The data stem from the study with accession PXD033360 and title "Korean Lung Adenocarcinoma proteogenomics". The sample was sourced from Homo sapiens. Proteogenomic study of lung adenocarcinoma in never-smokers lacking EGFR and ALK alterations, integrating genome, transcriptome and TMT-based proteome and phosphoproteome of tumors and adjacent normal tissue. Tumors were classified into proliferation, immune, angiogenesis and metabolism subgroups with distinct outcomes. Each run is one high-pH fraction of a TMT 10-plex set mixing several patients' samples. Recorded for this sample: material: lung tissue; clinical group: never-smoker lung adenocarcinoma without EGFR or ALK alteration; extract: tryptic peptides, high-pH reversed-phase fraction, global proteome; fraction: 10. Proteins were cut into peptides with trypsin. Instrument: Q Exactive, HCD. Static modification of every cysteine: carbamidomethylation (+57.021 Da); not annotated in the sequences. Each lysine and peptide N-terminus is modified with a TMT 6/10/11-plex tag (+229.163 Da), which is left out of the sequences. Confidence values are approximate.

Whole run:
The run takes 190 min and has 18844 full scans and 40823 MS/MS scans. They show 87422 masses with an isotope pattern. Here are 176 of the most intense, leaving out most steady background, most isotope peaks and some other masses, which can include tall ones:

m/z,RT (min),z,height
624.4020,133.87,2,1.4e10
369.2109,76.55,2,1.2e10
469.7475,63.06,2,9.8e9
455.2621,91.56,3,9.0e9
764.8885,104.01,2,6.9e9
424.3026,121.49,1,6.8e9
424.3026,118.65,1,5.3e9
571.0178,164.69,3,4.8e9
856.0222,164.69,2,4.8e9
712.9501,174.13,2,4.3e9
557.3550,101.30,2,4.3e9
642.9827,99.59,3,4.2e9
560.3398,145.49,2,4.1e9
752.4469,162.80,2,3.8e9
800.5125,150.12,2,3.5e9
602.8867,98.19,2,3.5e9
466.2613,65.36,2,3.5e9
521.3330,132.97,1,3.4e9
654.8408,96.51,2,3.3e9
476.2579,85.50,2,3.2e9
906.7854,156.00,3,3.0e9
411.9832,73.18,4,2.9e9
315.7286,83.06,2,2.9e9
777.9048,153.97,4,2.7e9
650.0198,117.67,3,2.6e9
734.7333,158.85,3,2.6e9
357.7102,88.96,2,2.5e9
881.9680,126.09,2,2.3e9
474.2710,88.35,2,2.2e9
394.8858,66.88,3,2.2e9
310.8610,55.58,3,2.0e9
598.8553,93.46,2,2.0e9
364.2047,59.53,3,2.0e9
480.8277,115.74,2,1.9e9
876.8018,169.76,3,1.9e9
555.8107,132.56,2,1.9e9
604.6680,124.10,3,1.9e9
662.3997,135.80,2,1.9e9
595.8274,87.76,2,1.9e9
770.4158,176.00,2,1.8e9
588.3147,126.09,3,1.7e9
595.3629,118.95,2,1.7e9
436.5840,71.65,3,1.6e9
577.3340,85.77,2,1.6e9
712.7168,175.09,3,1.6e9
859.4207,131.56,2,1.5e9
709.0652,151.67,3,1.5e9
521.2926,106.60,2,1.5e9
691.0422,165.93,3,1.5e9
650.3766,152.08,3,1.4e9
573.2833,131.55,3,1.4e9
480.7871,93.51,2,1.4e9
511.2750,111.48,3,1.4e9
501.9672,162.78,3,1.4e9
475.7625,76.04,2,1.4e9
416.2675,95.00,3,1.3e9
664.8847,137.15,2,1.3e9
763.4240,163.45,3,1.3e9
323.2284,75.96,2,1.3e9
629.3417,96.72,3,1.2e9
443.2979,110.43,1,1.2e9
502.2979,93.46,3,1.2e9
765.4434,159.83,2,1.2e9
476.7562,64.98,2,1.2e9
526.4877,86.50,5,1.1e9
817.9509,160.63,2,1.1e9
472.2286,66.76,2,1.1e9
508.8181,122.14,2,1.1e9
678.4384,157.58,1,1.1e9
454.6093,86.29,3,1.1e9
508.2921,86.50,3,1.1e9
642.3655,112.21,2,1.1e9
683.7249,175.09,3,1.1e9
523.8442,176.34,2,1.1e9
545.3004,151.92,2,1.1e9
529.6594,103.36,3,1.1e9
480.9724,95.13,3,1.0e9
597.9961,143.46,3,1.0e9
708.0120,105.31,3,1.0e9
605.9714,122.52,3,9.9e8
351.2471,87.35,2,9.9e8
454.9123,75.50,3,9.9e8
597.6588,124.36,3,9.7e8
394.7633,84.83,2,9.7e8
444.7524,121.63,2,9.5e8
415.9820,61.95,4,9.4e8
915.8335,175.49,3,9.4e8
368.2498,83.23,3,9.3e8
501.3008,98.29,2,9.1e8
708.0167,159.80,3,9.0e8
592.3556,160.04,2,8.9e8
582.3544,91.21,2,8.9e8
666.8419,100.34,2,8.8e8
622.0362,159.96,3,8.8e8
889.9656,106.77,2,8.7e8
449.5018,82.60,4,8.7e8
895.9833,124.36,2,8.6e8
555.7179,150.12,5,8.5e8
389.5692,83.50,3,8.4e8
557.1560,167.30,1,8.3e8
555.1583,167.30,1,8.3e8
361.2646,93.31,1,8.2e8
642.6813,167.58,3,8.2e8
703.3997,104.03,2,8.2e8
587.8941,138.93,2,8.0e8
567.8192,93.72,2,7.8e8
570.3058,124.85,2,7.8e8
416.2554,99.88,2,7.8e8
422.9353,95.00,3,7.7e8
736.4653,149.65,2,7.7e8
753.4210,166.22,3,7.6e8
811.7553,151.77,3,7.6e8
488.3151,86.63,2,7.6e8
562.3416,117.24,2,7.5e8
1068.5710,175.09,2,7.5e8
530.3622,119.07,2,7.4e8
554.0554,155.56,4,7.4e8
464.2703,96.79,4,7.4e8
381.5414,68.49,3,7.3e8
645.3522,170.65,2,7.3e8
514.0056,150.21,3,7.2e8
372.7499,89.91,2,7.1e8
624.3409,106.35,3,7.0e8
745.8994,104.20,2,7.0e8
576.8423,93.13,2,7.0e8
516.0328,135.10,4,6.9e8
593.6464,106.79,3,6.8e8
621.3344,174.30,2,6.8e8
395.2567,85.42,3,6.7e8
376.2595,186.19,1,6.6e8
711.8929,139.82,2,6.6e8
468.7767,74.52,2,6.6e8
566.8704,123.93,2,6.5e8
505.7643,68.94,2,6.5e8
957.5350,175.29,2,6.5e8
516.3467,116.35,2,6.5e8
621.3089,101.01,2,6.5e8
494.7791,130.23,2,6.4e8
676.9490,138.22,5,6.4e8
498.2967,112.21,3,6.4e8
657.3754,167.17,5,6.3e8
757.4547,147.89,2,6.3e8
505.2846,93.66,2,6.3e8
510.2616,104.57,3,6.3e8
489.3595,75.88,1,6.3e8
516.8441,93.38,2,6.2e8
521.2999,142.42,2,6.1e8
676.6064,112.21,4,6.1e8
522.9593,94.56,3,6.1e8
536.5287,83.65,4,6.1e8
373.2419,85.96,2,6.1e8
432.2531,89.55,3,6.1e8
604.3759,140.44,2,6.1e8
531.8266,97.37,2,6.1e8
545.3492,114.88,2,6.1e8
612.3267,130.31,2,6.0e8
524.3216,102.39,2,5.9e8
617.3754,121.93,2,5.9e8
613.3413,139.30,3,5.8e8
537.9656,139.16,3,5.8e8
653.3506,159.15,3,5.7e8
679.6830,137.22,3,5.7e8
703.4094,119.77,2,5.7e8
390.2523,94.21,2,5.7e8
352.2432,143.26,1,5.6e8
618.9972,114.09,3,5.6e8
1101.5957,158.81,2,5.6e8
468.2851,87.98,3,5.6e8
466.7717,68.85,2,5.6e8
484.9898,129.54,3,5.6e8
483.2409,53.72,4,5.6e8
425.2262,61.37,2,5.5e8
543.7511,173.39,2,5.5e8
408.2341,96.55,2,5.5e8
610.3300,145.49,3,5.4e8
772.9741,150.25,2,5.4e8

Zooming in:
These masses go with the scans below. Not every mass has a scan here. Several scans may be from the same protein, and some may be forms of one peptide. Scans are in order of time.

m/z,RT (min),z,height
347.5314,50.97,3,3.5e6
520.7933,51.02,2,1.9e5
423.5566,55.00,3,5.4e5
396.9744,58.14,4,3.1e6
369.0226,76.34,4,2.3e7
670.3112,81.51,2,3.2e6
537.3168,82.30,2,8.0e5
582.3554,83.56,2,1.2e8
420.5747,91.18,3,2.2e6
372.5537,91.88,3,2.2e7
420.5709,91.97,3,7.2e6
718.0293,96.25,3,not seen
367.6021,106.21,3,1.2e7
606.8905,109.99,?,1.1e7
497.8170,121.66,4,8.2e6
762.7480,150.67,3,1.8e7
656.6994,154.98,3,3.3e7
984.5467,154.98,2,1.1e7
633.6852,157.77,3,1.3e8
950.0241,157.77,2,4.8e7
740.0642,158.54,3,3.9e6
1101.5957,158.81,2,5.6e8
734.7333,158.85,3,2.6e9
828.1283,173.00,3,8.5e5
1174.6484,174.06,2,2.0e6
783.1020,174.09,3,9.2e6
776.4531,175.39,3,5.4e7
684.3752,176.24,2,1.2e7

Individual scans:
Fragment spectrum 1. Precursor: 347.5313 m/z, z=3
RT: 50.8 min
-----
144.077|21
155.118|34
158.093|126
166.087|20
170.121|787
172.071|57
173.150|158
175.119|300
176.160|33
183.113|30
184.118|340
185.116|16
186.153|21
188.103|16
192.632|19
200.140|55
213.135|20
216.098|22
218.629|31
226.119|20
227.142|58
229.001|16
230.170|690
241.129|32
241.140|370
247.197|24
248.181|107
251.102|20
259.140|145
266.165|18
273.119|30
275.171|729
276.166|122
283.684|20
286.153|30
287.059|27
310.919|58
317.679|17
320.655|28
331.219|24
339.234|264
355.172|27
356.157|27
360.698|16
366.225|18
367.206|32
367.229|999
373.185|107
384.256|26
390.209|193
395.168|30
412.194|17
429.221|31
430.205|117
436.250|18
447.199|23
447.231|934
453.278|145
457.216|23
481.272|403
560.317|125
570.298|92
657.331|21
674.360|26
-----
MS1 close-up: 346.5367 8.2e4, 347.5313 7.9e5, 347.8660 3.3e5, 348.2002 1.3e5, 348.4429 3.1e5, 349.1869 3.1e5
Possible peptides:
1. HNLGNTR (confident, 99%)
Protein: Myeloid leukemia factor 1 (MLF1, P58340)
Explained peaks: 175.119 [y1], 276.166 [y2], 390.209 [y3], 447.231 [y4], 560.317 [y5], 674.360 [y6], 367.229 [b1], 184.118 [b1^2+], 481.272 [b2], 241.140 [b2^2+], 158.093 [y1-17], 259.140 [y2-17], 373.185 [y3-17], 429.221 [y4-18], 430.205 [y4-17], 657.331 [y6-17], 317.679 [b4-17^2+], 339.234 [a1], 453.278 [a2], 144.077 [int(GN-28)], 172.071 [int(GN)], 188.103 [int(NT-28)], 216.098 [int(NT)], 273.119 [int(GNT)], 230.170 [cleaved tag]

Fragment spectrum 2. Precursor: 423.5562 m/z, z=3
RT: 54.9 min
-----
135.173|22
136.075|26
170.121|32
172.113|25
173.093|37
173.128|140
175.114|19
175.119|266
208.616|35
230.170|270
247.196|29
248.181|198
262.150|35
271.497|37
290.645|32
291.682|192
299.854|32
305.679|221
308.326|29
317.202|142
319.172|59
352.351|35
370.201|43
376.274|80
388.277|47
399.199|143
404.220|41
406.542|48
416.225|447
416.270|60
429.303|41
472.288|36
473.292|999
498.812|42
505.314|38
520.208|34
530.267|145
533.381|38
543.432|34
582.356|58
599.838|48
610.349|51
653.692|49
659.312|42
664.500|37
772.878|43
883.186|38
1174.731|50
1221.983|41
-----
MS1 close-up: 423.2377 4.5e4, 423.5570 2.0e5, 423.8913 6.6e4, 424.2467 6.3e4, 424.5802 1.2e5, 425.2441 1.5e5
Possible peptides:
1. SVGHENPGSR (confident, 99%)
Protein: Myeloid leukemia factor 1 (MLF1, P58340)
Explained peaks: 175.119 [y1], 262.150 [y2], 319.172 [y3], 416.225 [y4], 208.616 [y4^2+], 530.267 [y5], 659.312 [y6], 317.202 [b1], 416.270 [b2], 473.292 [b3], 610.349 [b4], 305.679 [b4^2+], 370.201 [b5^2+], 399.199 [y4-17], 388.277 [a2], 582.356 [a4], 230.170 [cleaved tag]

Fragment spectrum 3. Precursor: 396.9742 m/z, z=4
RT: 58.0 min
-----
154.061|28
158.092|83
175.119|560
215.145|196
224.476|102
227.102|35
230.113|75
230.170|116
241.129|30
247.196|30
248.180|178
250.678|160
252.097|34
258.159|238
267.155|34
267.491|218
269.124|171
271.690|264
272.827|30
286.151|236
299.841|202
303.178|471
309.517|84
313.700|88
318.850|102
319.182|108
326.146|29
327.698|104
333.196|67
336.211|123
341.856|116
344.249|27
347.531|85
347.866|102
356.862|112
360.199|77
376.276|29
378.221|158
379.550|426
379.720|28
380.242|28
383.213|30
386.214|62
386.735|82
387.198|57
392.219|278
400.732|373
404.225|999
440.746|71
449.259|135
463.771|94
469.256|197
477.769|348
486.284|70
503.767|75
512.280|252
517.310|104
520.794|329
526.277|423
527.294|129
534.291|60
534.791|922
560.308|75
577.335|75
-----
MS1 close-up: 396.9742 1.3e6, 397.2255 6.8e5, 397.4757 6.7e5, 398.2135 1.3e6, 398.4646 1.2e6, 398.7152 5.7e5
Possible peptides:
1. RREEPGNITQR (confident, 99%)
Protein: Spectrin alpha chain, erythrocytic 1 (SPTA1, P02549)
Explained peaks: 175.119 [y1], 303.178 [y2], 404.225 [y3], 517.310 [y4], 271.690 [b2^2+], 336.211 [b3^2+], 224.476 [b3^3+], 400.732 [b4^2+], 267.491 [b4^3+], 449.259 [b5^2+], 299.841 [b5^3+], 477.769 [b6^2+], 318.850 [b6^3+], 534.791 [b7^2+], 356.862 [b7^3+], 158.092 [y1-17], 286.151 [y2-17], 386.214 [y3-18], 387.198 [y3-17], 327.698 [b3-17^2+], 392.219 [b4-17^2+], 440.746 [b5-17^2+], 469.256 [b6-17^2+], 526.277 [b7-17^2+], 227.102 [int(EP)], 230.113 [int(TQ)], 269.124 [int(PGN)], 230.170 [cleaved tag], 319.182 [b6^3+ iso1]

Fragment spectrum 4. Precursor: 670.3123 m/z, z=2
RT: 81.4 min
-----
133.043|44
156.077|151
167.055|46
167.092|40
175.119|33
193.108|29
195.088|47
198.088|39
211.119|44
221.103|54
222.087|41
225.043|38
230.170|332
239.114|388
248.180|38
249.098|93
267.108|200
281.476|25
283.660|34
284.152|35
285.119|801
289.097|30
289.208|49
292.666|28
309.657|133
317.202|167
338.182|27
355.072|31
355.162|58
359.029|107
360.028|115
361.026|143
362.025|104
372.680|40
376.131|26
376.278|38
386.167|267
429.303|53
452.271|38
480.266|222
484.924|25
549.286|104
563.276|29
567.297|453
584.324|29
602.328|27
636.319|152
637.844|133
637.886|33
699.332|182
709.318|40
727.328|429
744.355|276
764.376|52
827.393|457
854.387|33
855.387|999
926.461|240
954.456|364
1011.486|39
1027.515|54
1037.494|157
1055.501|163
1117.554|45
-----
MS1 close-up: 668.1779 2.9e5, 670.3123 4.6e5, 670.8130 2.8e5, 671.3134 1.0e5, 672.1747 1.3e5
Possible peptides:
1. SYSCQVTHE (confident, 99%)
Protein: Immunoglobulin lambda-1 light chain (P0DOX8) (or a close relative)
Explained peaks: 285.119 [y2], 386.167 [y3], 317.202 [b1], 480.266 [b2], 567.297 [b3], 727.328 [b4], 855.387 [b5], 954.456 [b6], 1055.501 [b7], 267.108 [y2-18], 549.286 [b3-18], 709.318 [b4-18], 1037.494 [b7-18], 289.208 [a1], 452.271 [a2], 699.332 [a4], 827.393 [a5], 926.461 [a6], 211.119 [int(TH-28)], 221.103 [int(TH-18)], 239.114 [int(TH)], 289.097 [int(CQ)], 338.182 [int(VTH)], 376.131 [int(SCQ)], 133.043 [immonium C(cam)], 230.170 [cleaved tag]

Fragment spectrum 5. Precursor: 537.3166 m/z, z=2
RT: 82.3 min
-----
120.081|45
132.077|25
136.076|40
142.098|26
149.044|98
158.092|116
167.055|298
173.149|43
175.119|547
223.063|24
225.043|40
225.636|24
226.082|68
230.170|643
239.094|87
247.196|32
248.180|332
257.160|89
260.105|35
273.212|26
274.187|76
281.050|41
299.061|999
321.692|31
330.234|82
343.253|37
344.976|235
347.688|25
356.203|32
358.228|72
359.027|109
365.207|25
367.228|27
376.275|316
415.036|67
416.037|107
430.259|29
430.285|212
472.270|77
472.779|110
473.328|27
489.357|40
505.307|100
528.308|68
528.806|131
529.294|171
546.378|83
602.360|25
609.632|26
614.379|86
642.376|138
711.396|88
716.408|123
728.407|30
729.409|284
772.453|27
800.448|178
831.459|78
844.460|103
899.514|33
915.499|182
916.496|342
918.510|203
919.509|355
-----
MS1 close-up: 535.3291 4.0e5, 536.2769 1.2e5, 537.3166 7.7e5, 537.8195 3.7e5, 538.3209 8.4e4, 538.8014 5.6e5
Possible peptides:
1. QNGLSAVR (probable, 90%)
Protein: Ubiquitin carboxyl-terminal hydrolase BAP1 (BAP1, Q92560)
Explained peaks: 175.119 [y1], 274.187 [y2], 602.360 [y6], 716.408 [y7], 358.228 [b1], 472.270 [b2], 529.294 [b3], 642.376 [b4], 729.409 [b5], 800.448 [b6], 899.514 [b7], 158.092 [y1-17], 257.160 [y2-17], 711.396 [b5-18], 330.234 [a1], 614.379 [a4], 772.453 [a6], 528.308 [precursor-18^2+], 528.806 [precursor-17^2+], 230.170 [cleaved tag]

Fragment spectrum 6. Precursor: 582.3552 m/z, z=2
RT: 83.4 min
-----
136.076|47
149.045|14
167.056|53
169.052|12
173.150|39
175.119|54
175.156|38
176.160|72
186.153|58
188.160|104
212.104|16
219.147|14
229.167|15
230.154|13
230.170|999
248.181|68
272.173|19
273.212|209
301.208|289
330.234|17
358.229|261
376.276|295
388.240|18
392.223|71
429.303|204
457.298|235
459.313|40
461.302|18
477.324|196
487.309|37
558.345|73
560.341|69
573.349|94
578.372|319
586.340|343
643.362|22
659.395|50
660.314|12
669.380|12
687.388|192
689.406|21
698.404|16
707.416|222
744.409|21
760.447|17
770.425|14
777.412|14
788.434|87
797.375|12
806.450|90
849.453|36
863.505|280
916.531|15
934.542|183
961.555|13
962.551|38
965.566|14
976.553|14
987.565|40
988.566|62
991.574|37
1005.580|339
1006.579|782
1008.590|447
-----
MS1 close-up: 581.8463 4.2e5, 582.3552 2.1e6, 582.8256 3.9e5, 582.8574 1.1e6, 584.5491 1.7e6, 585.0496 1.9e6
Possible peptides:
1. AGVETTK (confident, 99%)
Protein: Immunoglobulin lambda-1 light chain (P0DOX8) (or a close relative)
Explained peaks: 376.276 [y1], 477.324 [y2], 578.372 [y3], 707.416 [y4], 863.505 [y6], 301.208 [b1], 358.229 [b2], 457.298 [b3], 586.340 [b4], 687.388 [b5], 788.434 [b6], 459.313 [y2-18], 689.406 [y4-18], 669.380 [b5-18], 770.425 [b6-18], 273.212 [a1], 330.234 [a2], 429.303 [a3], 558.345 [a4], 659.395 [a5], 573.349 [precursor-18^2+], 230.170 [cleaved tag]

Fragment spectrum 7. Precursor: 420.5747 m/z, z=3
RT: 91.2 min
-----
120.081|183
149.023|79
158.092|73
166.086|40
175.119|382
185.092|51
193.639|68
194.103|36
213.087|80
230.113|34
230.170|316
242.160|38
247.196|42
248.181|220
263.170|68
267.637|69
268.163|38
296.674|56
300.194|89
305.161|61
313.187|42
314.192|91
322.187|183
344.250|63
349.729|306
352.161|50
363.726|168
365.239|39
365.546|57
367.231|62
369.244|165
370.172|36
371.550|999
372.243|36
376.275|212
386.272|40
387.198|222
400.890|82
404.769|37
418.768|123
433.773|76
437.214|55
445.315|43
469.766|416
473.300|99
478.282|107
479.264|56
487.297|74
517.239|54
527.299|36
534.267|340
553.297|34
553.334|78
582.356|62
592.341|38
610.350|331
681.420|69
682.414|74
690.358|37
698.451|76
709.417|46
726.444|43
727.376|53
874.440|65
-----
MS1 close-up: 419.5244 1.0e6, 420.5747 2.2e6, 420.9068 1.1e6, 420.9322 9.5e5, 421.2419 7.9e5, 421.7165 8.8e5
Possible peptides:
1. RPSGVPDRF (confident, 99%)
Protein: Immunoglobulin lambda-1 light chain (P0DOX8) (or a close relative)
Explained peaks: 166.086 [y1], 322.187 [y2], 437.214 [y3], 534.267 [y4], 267.637 [y4^2+], 690.358 [y6], 874.440 [y8], 386.272 [b1], 193.639 [b1^2+], 314.192 [b4^2+], 726.444 [b5], 363.726 [b5^2+], 469.766 [b7^2+], 305.161 [y2-17], 517.239 [y4-17], 553.334 [b3-17], 610.350 [b4-17], 709.417 [b5-17], 698.451 [a5], 120.081 [immonium F], 230.170 [cleaved tag]

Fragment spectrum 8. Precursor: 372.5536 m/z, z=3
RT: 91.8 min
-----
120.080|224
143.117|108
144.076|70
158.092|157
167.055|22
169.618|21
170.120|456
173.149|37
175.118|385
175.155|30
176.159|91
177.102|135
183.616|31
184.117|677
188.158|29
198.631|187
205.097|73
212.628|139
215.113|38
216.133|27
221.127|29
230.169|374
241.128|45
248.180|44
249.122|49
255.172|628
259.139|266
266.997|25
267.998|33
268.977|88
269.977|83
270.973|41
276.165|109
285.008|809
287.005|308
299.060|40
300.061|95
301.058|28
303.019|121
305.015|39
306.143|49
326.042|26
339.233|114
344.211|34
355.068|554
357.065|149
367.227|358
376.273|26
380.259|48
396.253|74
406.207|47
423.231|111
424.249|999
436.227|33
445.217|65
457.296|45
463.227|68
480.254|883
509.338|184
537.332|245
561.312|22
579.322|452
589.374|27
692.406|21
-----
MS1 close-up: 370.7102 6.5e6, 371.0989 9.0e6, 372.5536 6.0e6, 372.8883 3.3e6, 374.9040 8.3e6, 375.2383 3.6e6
Possible peptides:
1. HGIVGFTR (probable, 90%)
Protein: 15-hydroxyprostaglandin dehydrogenase [NAD(+)] (HPGD, P15428)
Explained peaks: 175.118 [y1], 276.165 [y2], 423.231 [y3], 480.254 [y4], 579.322 [y5], 692.406 [y6], 367.227 [b1], 184.117 [b1^2+], 424.249 [b2], 212.628 [b2^2+], 537.332 [b3], 158.092 [y1-17], 259.139 [y2-17], 406.207 [y3-17], 463.227 [y4-17], 561.312 [y5-18], 339.233 [a1], 396.253 [a2], 509.338 [a3], 177.102 [int(GF-28)], 205.097 [int(GF)], 221.127 [int(FT-28)], 249.122 [int(FT)], 306.143 [int(GFT)], 120.080 [immonium F], 230.169 [cleaved tag]

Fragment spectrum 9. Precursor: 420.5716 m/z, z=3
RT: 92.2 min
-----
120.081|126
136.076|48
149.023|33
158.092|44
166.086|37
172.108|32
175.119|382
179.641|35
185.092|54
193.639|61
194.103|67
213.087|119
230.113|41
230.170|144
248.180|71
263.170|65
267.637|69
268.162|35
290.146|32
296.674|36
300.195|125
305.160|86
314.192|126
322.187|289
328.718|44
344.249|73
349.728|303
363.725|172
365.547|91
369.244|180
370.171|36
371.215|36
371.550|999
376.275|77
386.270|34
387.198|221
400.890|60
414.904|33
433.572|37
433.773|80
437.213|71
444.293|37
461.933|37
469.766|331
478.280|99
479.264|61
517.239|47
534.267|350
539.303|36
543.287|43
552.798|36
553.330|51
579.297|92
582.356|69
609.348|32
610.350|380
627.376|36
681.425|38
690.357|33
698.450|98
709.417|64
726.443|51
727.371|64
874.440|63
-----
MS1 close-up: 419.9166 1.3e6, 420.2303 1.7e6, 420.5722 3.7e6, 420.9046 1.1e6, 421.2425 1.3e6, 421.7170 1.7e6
Same precursor as scan 7. Shared peaks include that scan's b7^2+, y1, y2, y3, y4, y4^2+, y6 and y8.
Possible peptides:
1. RPSGVPDRF (confident, 99%)
Protein: Immunoglobulin lambda-1 light chain (P0DOX8) (or a close relative)
Explained peaks: 166.086 [y1], 322.187 [y2], 437.213 [y3], 534.267 [y4], 267.637 [y4^2+], 690.357 [y6], 874.440 [y8], 386.270 [b1], 193.639 [b1^2+], 627.376 [b4], 314.192 [b4^2+], 726.443 [b5], 363.725 [b5^2+], 469.766 [b7^2+], 305.160 [y2-17], 517.239 [y4-17], 553.330 [b3-17], 610.350 [b4-17], 709.417 [b5-17], 539.303 [b8-17^2+], 698.450 [a5], 120.081 [immonium F], 230.170 [cleaved tag]

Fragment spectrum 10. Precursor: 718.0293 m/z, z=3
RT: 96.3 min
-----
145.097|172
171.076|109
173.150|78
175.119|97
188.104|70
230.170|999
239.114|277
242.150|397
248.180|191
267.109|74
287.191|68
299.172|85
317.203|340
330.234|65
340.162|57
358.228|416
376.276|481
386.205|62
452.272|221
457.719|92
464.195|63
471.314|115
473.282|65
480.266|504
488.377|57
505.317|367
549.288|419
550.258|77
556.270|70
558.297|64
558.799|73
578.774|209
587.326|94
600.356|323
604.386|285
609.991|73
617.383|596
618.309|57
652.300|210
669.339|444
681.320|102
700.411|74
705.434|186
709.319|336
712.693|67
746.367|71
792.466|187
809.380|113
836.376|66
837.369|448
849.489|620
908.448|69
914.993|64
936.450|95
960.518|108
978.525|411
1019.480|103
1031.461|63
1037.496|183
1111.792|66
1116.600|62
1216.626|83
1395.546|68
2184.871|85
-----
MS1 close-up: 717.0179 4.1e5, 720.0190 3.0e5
Possible peptides:
1. SYS(-18.01)CQVTHEGSTVEK (probable, 90%)
Protein: Immunoglobulin lambda-1 light chain (P0DOX8) (or a close relative)
Explained peaks: 376.276 [y1], 505.317 [y2], 604.386 [y3], 705.434 [y4], 792.466 [y5], 849.489 [y6], 978.525 [y7], 558.297 [y8^2+], 1216.626 [y9], 317.203 [b1], 480.266 [b2], 549.288 [b3], 709.319 [b4], 837.369 [b5], 936.450 [b6], 1037.496 [b7], 652.300 [b9^2+], 960.518 [y7-18], 1019.480 [b7-18], 578.774 [b8-18^2+], 452.272 [a2], 681.320 [a4], 809.380 [a5], 908.448 [a6], 239.114 [int(TH)], 267.109 [int(HE)], 230.170 [cleaved tag], 558.799 [y8^2+ iso1]

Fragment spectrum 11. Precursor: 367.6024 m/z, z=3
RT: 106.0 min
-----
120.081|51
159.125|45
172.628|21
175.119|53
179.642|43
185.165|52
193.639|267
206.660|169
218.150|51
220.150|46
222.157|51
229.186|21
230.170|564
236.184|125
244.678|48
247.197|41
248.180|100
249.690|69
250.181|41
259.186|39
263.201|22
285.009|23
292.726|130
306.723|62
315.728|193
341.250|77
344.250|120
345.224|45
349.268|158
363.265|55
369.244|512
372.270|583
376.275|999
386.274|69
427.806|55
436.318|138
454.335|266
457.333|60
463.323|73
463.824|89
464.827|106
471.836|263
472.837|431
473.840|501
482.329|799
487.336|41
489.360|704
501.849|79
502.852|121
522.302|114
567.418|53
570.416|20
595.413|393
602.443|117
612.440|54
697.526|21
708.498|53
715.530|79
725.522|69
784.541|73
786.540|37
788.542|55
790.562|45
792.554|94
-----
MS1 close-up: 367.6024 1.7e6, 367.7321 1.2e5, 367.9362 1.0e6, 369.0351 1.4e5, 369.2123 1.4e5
Possible peptides: no confident match

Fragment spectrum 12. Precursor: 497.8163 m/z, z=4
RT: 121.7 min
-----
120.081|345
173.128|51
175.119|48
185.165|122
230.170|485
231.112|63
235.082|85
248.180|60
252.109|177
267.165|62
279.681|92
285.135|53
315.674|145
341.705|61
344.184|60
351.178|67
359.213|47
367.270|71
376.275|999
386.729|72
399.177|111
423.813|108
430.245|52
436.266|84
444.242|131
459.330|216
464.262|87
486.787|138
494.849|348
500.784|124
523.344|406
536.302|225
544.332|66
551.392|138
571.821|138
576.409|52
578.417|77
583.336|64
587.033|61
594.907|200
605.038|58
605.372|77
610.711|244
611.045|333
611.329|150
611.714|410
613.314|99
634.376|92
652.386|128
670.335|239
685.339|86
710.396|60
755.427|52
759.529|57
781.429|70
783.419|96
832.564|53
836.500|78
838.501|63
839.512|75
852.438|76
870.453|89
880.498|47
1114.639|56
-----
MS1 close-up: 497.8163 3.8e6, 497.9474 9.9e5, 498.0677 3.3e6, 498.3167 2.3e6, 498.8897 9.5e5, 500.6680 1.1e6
Possible peptides:
1. ERN(+0.98)GLSLAALKK (confident, 99%)
Protein: Histone H1.5 (H1-5, P16401)
Explained peaks: 376.275 [y1], 367.270 [y2^2+], 423.813 [y3^2+], 459.330 [y4^2+], 494.849 [y5^2+], 551.392 [y6^2+], 594.907 [y7^2+], 359.213 [b1], 315.674 [b3^2+], 344.184 [b4^2+], 444.242 [b6^2+], 500.784 [b7^2+], 536.302 [b8^2+], 571.821 [b9^2+], 613.314 [b3-17], 670.335 [b4-17], 783.419 [b5-17], 870.453 [b6-17], 230.170 [cleaved tag]

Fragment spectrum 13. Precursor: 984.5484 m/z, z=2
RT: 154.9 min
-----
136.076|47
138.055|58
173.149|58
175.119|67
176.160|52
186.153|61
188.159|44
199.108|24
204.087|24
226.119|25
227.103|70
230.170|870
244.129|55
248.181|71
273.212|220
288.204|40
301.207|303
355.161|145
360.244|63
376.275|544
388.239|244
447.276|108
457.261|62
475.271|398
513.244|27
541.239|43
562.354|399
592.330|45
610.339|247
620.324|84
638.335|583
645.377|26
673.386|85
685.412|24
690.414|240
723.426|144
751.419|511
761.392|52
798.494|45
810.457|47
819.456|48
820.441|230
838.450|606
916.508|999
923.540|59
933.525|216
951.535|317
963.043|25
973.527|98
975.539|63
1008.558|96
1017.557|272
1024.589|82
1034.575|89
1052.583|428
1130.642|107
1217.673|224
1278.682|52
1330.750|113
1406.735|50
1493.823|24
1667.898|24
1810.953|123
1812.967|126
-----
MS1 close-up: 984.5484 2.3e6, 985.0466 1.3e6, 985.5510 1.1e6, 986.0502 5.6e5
Possible peptides:
1. ASSYLSLTPEQWK (confident, 99%)
Protein: Immunoglobulin lambda-1 light chain (P0DOX8) (or a close relative)
Explained peaks: 376.275 [y1], 562.354 [y2], 690.414 [y3], 819.456 [y4], 916.508 [y5], 1017.557 [y6], 1130.642 [y7], 1217.673 [y8], 1330.750 [y9], 1493.823 [y10], 1667.898 [y12], 301.207 [b1], 388.239 [b2], 475.271 [b3], 638.335 [b4], 751.419 [b5], 838.450 [b6], 951.535 [b7], 1052.583 [b8], 1278.682 [b10], 1406.735 [b11], 673.386 [y3-17], 457.261 [b3-18], 620.324 [b4-18], 820.441 [b6-18], 933.525 [b7-18], 1034.575 [b8-18], 273.212 [a1], 360.244 [a2], 447.276 [a3], 610.339 [a4], 723.426 [a5], 810.457 [a6], 923.540 [a7], 1024.589 [a8], 975.539 [precursor-18^2+], 199.108 [int(TP)], 227.103 [int(PE)], 355.161 [int(PEQ)], 541.239 [int(PEQW)], 136.076 [immonium Y], 230.170 [cleaved tag]

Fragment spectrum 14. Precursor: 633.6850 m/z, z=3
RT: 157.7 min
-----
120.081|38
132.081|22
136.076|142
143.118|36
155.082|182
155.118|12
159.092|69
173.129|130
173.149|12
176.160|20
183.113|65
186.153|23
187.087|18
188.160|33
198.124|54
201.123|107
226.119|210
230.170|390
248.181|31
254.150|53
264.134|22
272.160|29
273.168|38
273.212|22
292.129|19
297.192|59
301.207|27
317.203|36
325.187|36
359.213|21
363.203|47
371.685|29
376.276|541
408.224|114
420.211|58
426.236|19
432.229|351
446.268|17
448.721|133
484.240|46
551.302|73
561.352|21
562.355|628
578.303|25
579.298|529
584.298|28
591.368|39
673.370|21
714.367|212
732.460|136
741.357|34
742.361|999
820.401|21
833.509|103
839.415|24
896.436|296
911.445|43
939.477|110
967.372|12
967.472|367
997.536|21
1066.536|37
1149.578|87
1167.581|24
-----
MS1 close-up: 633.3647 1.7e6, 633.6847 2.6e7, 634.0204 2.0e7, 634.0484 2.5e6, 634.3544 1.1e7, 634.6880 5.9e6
Possible peptides:
1. SDFYPGAVTVAWK (confident, 99%)
Protein: Immunoglobulin lambda-1 light chain (P0DOX8) (or a close relative)
Explained peaks: 376.276 [y1], 562.355 [y2], 732.460 [y4], 833.509 [y5], 317.203 [b1], 432.229 [b2], 579.298 [b3], 742.361 [b4], 839.415 [b5], 896.436 [b6], 967.472 [b7], 1066.536 [b8], 1167.581 [b9], 273.168 [y2-17^2+], 1149.578 [b9-18], 551.302 [a3], 714.367 [a4], 939.477 [a7], 155.082 [int(PG)], 173.129 [int(VT-28)], 183.113 [int(VT-18)], 201.123 [int(VT)], 226.119 [int(PGA)], 254.150 [int(AVT-18)], 272.160 [int(AVT)], 325.187 [int(PGAV)], 426.236 [int(PGAVT)], 120.081 [immonium F], 136.076 [immonium Y], 159.092 [immonium W], 230.170 [cleaved tag]

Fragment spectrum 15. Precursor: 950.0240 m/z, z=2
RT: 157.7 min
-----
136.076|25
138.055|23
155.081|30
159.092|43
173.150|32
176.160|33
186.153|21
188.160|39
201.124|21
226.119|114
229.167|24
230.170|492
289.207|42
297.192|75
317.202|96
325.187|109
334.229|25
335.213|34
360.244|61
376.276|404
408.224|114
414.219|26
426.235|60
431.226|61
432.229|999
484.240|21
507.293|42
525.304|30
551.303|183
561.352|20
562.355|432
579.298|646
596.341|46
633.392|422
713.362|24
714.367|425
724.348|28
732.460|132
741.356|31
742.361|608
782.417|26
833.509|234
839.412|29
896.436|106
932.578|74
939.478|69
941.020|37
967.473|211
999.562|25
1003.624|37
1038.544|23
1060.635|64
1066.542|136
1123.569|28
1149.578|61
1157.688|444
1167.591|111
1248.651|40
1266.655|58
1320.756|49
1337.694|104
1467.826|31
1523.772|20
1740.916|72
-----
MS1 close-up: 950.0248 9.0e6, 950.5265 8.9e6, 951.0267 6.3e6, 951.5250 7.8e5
The same neutral mass as scan 14, at another charge and at about the same time. The peaks in common include that scan's b6, b7, b8, b9, y1, y2, y4 and y5.
Possible peptides:
1. SDFYPGAVTVAWK (confident, 99%)
Protein: Immunoglobulin lambda-1 light chain (P0DOX8) (or a close relative)
Explained peaks: 376.276 [y1], 562.355 [y2], 633.392 [y3], 732.460 [y4], 833.509 [y5], 932.578 [y6], 1060.635 [y8], 1157.688 [y9], 1320.756 [y10], 1467.826 [y11], 317.202 [b1], 432.229 [b2], 579.298 [b3], 742.361 [b4], 839.412 [b5], 896.436 [b6], 967.473 [b7], 1066.542 [b8], 1167.591 [b9], 1266.655 [b10], 1337.694 [b11], 1523.772 [b12], 414.219 [b2-18], 724.348 [b4-18], 1149.578 [b9-18], 1248.651 [b10-18], 289.207 [a1], 551.303 [a3], 714.367 [a4], 939.478 [a7], 1038.544 [a8], 941.020 [precursor-18^2+], 155.081 [int(PG)], 201.124 [int(VT)], 226.119 [int(PGA)], 325.187 [int(PGAV)], 426.235 [int(PGAVT)], 525.304 [int(PGAVTV)], 136.076 [immonium Y], 159.092 [immonium W], 230.170 [cleaved tag]

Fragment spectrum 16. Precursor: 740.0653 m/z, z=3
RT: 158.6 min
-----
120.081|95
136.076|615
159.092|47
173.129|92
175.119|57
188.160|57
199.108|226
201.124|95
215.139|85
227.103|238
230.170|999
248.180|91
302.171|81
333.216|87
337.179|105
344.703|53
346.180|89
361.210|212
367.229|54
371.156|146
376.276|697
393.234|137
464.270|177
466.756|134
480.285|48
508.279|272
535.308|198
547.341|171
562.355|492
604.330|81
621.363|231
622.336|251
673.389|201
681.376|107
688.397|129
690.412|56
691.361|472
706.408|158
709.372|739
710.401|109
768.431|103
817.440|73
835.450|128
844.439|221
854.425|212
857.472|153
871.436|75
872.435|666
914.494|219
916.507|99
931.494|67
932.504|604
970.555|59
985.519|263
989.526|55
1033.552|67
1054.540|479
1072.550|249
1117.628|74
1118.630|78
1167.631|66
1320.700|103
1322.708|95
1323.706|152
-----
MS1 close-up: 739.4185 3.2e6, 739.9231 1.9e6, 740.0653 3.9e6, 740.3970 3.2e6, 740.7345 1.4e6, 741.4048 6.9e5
Possible peptides: unidentified

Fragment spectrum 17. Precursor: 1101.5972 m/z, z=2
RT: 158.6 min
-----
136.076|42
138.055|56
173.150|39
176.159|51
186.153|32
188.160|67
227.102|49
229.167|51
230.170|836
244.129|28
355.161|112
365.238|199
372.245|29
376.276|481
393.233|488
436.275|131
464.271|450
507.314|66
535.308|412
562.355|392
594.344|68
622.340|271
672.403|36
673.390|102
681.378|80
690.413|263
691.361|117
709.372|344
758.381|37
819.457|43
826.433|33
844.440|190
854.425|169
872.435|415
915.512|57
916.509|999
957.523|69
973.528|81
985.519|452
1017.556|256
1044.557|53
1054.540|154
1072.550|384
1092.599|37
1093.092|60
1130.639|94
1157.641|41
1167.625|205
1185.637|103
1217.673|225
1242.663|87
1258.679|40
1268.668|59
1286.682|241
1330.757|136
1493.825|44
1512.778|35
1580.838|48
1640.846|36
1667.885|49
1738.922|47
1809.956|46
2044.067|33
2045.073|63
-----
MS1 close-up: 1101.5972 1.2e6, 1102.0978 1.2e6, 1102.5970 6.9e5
Compared with scan 13, this peptide measures about 234.10 Da heavier. Shared peaks include that scan's y4, y5, y6, y7, y8, y9, y10 and y12. Shifted by that mass: scan 13's b1 to 535.308 (b3 here), b2 to 622.340 (b4 here), b3 to 709.372 (b5 here), b4 to 872.435 (b6 here), b5 to 985.519 (b7 here).
Possible peptides:
1. YAASSYLSLTPEQWK (confident, 99%)
Protein: Immunoglobulin lambda-1 light chain (P0DOX8) (or a close relative)
Explained peaks: 376.276 [y1], 562.355 [y2], 690.413 [y3], 819.457 [y4], 916.509 [y5], 1017.556 [y6], 1130.639 [y7], 1217.673 [y8], 1330.757 [y9], 1493.825 [y10], 1667.885 [y12], 1738.922 [y13], 1809.956 [y14], 393.233 [b1], 464.271 [b2], 535.308 [b3], 622.340 [b4], 709.372 [b5], 872.435 [b6], 985.519 [b7], 1072.550 [b8], 1185.637 [b9], 1286.682 [b10], 1512.778 [b12], 1640.846 [b13], 672.403 [y3-18], 673.390 [y3-17], 691.361 [b5-18], 854.425 [b6-18], 1054.540 [b8-18], 1167.625 [b9-18], 1268.668 [b10-18], 365.238 [a1], 436.275 [a2], 507.314 [a3], 594.344 [a4], 681.378 [a5], 844.440 [a6], 957.523 [a7], 1044.557 [a8], 1157.641 [a9], 1092.599 [precursor-18^2+], 1093.092 [precursor-17^2+], 227.102 [int(PE)], 355.161 [int(PEQ)], 136.076 [immonium Y], 230.170 [cleaved tag]

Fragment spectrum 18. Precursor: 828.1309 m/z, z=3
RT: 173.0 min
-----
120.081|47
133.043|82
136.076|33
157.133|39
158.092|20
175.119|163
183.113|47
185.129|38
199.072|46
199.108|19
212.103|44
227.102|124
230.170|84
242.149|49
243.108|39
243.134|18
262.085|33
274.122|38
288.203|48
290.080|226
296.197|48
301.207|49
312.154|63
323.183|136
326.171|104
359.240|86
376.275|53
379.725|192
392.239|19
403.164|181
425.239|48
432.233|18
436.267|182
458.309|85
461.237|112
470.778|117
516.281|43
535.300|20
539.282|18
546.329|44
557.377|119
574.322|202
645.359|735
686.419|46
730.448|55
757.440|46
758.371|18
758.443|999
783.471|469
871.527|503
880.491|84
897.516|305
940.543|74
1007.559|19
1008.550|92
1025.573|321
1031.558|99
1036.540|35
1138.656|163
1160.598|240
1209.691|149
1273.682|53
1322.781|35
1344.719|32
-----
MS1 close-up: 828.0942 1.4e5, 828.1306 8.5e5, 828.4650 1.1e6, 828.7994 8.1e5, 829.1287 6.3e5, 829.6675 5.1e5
Possible peptides:
1. ACIAIICELALQNPEVVALR (confident, 99%)
Protein: Rapamycin-insensitive companion of mTOR (RICTOR, Q6R327)
Explained peaks: 175.119 [y1], 288.203 [y2], 359.240 [y3], 458.309 [y4], 557.377 [y5], 686.419 [y6], 783.471 [y7], 392.239 [y7^2+], 897.516 [y8], 1025.573 [y9], 1138.656 [y10], 1209.691 [y11], 1322.781 [y12], 301.207 [b1], 461.237 [b2], 574.322 [b3], 645.359 [b4], 758.443 [b5], 871.527 [b6], 1031.558 [b7], 1160.598 [b8], 1273.682 [b9], 1344.719 [b10], 158.092 [y1-17], 880.491 [y8-17], 1007.559 [y9-18], 1008.550 [y9-17], 546.329 [a3], 730.448 [a5], 157.133 [int(IA-28)], 185.129 [int(IA)], 199.108 [int(PE-28)], 212.103 [int(NP)], 227.102 [int(PE)], 242.149 [int(LQ)], 243.108 [int(QN)], 243.134 [int(EL)], 262.085 [int(CE-28)], 274.122 [int(CI)], 290.080 [int(CE)], 326.171 [int(PEV)], 403.164 [int(ICE)], 425.239 [int(PEVV)], 133.043 [immonium C(cam)], 230.170 [cleaved tag]

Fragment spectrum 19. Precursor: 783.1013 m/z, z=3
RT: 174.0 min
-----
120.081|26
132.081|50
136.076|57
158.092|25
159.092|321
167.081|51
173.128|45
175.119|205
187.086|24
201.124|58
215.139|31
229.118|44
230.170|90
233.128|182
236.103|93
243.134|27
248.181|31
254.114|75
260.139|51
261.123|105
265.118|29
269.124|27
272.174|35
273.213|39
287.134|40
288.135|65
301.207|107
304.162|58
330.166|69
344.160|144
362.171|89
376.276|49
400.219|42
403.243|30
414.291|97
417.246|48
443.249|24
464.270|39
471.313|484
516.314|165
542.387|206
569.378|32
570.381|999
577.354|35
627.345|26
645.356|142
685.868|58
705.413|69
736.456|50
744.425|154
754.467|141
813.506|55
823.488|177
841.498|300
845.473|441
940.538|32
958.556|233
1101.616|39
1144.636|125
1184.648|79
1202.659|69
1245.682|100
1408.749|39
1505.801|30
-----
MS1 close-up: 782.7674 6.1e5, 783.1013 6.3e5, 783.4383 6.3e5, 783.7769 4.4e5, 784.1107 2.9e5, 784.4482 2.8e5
Possible peptides:
1. ALGVPSSPYTWLTVEVLER as its M+1 isotope (confident, 99%)
Protein: Spectrin alpha chain, erythrocytic 1 (SPTA1, P02549)
Explained peaks: 175.119 [y1], 304.162 [y2], 417.246 [y3], 516.314 [y4], 645.356 [y5], 744.425 [y6], 845.473 [y7], 958.556 [y8], 1144.636 [y9], 1245.682 [y10], 1408.749 [y11], 1505.801 [y12], 301.207 [b1], 414.291 [b2], 471.313 [b3], 570.381 [b4], 754.467 [b6], 841.498 [b7], 1101.616 [b9], 1202.659 [b10], 158.092 [y1-17], 287.134 [y2-17], 400.219 [y3-17], 627.345 [y5-18], 940.538 [y8-18], 736.456 [b6-18], 823.488 [b7-18], 1184.648 [b10-18], 273.213 [a1], 542.387 [a4], 813.506 [a7], 173.128 [int(TV-28)], 201.124 [int(TV)], 215.139 [int(LT)], 229.118 [int(VE)], 233.128 [int(PY-28)], 243.134 [int(LE)], 260.139 [int(TW-28)], 261.123 [int(PY)], 265.118 [int(YT)], 288.135 [int(TW)], 330.166 [int(TVE)], 344.160 [int(PYT-18)], 362.171 [int(PYT)], 443.249 [int(LTVE)], 136.076 [immonium Y], 159.092 [immonium W], 230.170 [cleaved tag]

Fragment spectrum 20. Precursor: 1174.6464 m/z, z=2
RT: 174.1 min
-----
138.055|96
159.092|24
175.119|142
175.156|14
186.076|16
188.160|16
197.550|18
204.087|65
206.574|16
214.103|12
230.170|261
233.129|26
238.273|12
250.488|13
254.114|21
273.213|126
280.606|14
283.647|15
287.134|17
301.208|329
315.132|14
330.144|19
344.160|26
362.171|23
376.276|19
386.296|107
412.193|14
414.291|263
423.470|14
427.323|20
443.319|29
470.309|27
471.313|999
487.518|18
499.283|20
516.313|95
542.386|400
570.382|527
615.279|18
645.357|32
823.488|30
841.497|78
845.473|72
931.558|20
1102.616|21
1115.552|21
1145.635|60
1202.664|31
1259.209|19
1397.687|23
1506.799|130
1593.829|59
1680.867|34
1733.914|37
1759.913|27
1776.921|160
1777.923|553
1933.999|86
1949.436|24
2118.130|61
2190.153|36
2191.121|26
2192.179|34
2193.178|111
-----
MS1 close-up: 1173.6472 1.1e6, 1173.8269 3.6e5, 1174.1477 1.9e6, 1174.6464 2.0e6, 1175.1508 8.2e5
Possible peptides:
1. ALGVPSSPYTWLTVEVLER as its M+2 isotope (confident, 99%)
Protein: Spectrin alpha chain, erythrocytic 1 (SPTA1, P02549)
Explained peaks: 175.119 [y1], 516.313 [y4], 645.357 [y5], 845.473 [y7], 1776.921 [y15], 301.208 [b1], 414.291 [b2], 471.313 [b3], 570.382 [b4], 841.497 [b7], 1202.664 [b10], 287.134 [y2-17], 499.283 [y4-17], 823.488 [b7-18], 273.213 [a1], 386.296 [a2], 443.319 [a3], 542.386 [a4], 344.160 [int(PYT-18)], 362.171 [int(PYT)], 159.092 [immonium W], 230.170 [cleaved tag], 1777.923 [y15 iso1]

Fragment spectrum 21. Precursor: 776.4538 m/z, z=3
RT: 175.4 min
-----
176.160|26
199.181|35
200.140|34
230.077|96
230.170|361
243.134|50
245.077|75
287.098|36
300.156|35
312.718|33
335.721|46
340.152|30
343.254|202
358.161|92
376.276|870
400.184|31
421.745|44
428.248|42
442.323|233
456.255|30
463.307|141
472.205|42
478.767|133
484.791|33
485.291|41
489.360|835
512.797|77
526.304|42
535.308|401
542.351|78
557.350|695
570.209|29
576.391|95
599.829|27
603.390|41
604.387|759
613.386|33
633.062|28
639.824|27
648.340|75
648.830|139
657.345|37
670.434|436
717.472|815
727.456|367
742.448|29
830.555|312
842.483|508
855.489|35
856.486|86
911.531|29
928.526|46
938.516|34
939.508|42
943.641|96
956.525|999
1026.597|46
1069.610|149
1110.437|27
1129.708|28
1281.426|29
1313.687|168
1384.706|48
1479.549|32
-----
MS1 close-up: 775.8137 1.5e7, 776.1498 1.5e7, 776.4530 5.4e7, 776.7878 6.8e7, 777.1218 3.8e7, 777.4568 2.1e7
Possible peptides:
1. IVDLGDNLEDALILDIK (confident, 99%)
Protein: Spectrin alpha chain, erythrocytic 1 (SPTA1, P02549)
Explained peaks: 376.276 [y1], 489.360 [y2], 604.387 [y3], 717.472 [y4], 830.555 [y5], 943.641 [y6], 1129.708 [y8], 343.254 [b1], 442.323 [b2], 557.350 [b3], 670.434 [b4], 727.456 [b5], 842.483 [b6], 956.525 [b7], 1069.610 [b8], 1313.687 [b10], 1384.706 [b11], 938.516 [b7-18], 928.526 [a7], 230.077 [int(DN)], 243.134 [int(LE)], 245.077 [int(ED)], 287.098 [int(GDN)], 300.156 [int(DAL)], 340.152 [int(LED-18)], 358.161 [int(LED)], 400.184 [int(LGDN)], 472.205 [int(DNLE)], 230.170 [cleaved tag]

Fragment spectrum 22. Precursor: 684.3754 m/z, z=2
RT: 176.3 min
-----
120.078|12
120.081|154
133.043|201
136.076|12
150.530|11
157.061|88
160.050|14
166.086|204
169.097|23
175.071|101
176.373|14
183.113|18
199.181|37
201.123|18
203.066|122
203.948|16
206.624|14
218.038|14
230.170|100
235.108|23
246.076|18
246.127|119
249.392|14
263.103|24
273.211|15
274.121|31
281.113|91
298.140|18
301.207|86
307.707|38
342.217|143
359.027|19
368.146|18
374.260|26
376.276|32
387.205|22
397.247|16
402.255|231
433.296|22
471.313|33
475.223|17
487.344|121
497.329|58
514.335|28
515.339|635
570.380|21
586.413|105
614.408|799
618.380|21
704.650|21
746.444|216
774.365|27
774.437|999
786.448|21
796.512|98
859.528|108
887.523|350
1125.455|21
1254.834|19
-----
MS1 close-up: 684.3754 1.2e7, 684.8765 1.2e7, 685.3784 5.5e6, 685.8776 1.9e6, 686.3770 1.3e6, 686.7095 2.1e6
Possible peptides:
1. ATLVCLISDF (confident, 99%)
Protein: Immunoglobulin lambda-1 light chain (P0DOX8) (or a close relative)
Explained peaks: 166.086 [y1], 281.113 [y2], 368.146 [y3], 301.207 [b1], 402.255 [b2], 515.339 [b3], 614.408 [b4], 774.437 [b5], 887.523 [b6], 263.103 [y2-18], 497.329 [b3-18], 273.211 [a1], 374.260 [a2], 487.344 [a3], 586.413 [a4], 746.444 [a5], 859.528 [a6], 175.071 [int(SD-28)], 183.113 [int(IS-18)], 201.123 [int(IS)], 203.066 [int(SD)], 246.127 [int(CL-28)], 274.121 [int(CL)], 387.205 [int(CLI)], 120.081 [immonium F], 133.043 [immonium C(cam)], 230.170 [cleaved tag]

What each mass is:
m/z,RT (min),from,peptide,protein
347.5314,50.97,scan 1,HNLGNTR,MLF1
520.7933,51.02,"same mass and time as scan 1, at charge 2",HNLGNTR,MLF1
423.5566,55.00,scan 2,SVGHENPGSR,MLF1
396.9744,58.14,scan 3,RREEPGNITQR,SPTA1
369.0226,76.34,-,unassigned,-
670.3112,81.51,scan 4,SYSCQVTHE,Immunoglobulin lambda-1 light chain (P0DOX8) (or a close relative)
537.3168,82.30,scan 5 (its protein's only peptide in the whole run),QNGLSAVR,BAP1 (rests on one peptide)
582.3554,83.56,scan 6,AGVETTK,Immunoglobulin lambda-1 light chain (P0DOX8) (or a close relative)
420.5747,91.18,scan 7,RPSGVPDRF,Immunoglobulin lambda-1 light chain (P0DOX8) (or a close relative)
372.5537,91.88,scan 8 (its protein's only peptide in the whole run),HGIVGFTR,HPGD (rests on one peptide)
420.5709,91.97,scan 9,RPSGVPDRF,Immunoglobulin lambda-1 light chain (P0DOX8) (or a close relative)
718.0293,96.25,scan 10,SYS(-18.01)CQVTHEGSTVEK,Immunoglobulin lambda-1 light chain (P0DOX8) (or a close relative)
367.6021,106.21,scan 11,unassigned,-
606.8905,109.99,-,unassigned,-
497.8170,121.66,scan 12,ERN(+0.98)GLSLAALKK,H1-5
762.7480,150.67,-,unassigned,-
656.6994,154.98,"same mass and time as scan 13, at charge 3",ASSYLSLTPEQWK,Immunoglobulin lambda-1 light chain (P0DOX8) (or a close relative)
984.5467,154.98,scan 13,ASSYLSLTPEQWK,Immunoglobulin lambda-1 light chain (P0DOX8) (or a close relative)
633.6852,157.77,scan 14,SDFYPGAVTVAWK,Immunoglobulin lambda-1 light chain (P0DOX8) (or a close relative)
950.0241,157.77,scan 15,SDFYPGAVTVAWK,Immunoglobulin lambda-1 light chain (P0DOX8) (or a close relative)
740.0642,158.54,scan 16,unassigned,-
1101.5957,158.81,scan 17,YAASSYLSLTPEQWK,Immunoglobulin lambda-1 light chain (P0DOX8) (or a close relative)
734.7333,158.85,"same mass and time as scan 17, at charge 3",YAASSYLSLTPEQWK,Immunoglobulin lambda-1 light chain (P0DOX8) (or a close relative)
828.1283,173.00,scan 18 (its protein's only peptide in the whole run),ACIAIICELALQNPEVVALR,RICTOR (rests on one peptide)
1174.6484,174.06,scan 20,ALGVPSSPYTWLTVEVLER as its M+2 isotope,SPTA1
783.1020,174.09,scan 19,ALGVPSSPYTWLTVEVLER as its M+1 isotope,SPTA1
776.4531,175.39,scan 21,IVDLGDNLEDALILDIK,SPTA1
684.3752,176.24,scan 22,ATLVCLISDF,Immunoglobulin lambda-1 light chain (P0DOX8) (or a close relative)

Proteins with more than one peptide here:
- Scans 1 and 2: 2 peptides of Myeloid leukemia factor 1 (MLF1, P58340). These scans cover residues 211-217 and 220-229 of its 268 residues.
- Scans 3, 19, 20 and 21: 3 peptides of Spectrin alpha chain, erythrocytic 1 (SPTA1, P02549). These scans cover residues 1046-1056, 2111-2129 and 2216-2232 of its 2419 residues.
- Scans 4, 6, 7, 9, 10, 13, 14, 15, 17 and 22: 8 peptides of Immunoglobulin lambda-1 light chain (P0DOX8). These scans cover residues 56-64, 134-153, 161-167, 176-190 and 194-208 of its 216 residues. Each could also come from a close relative.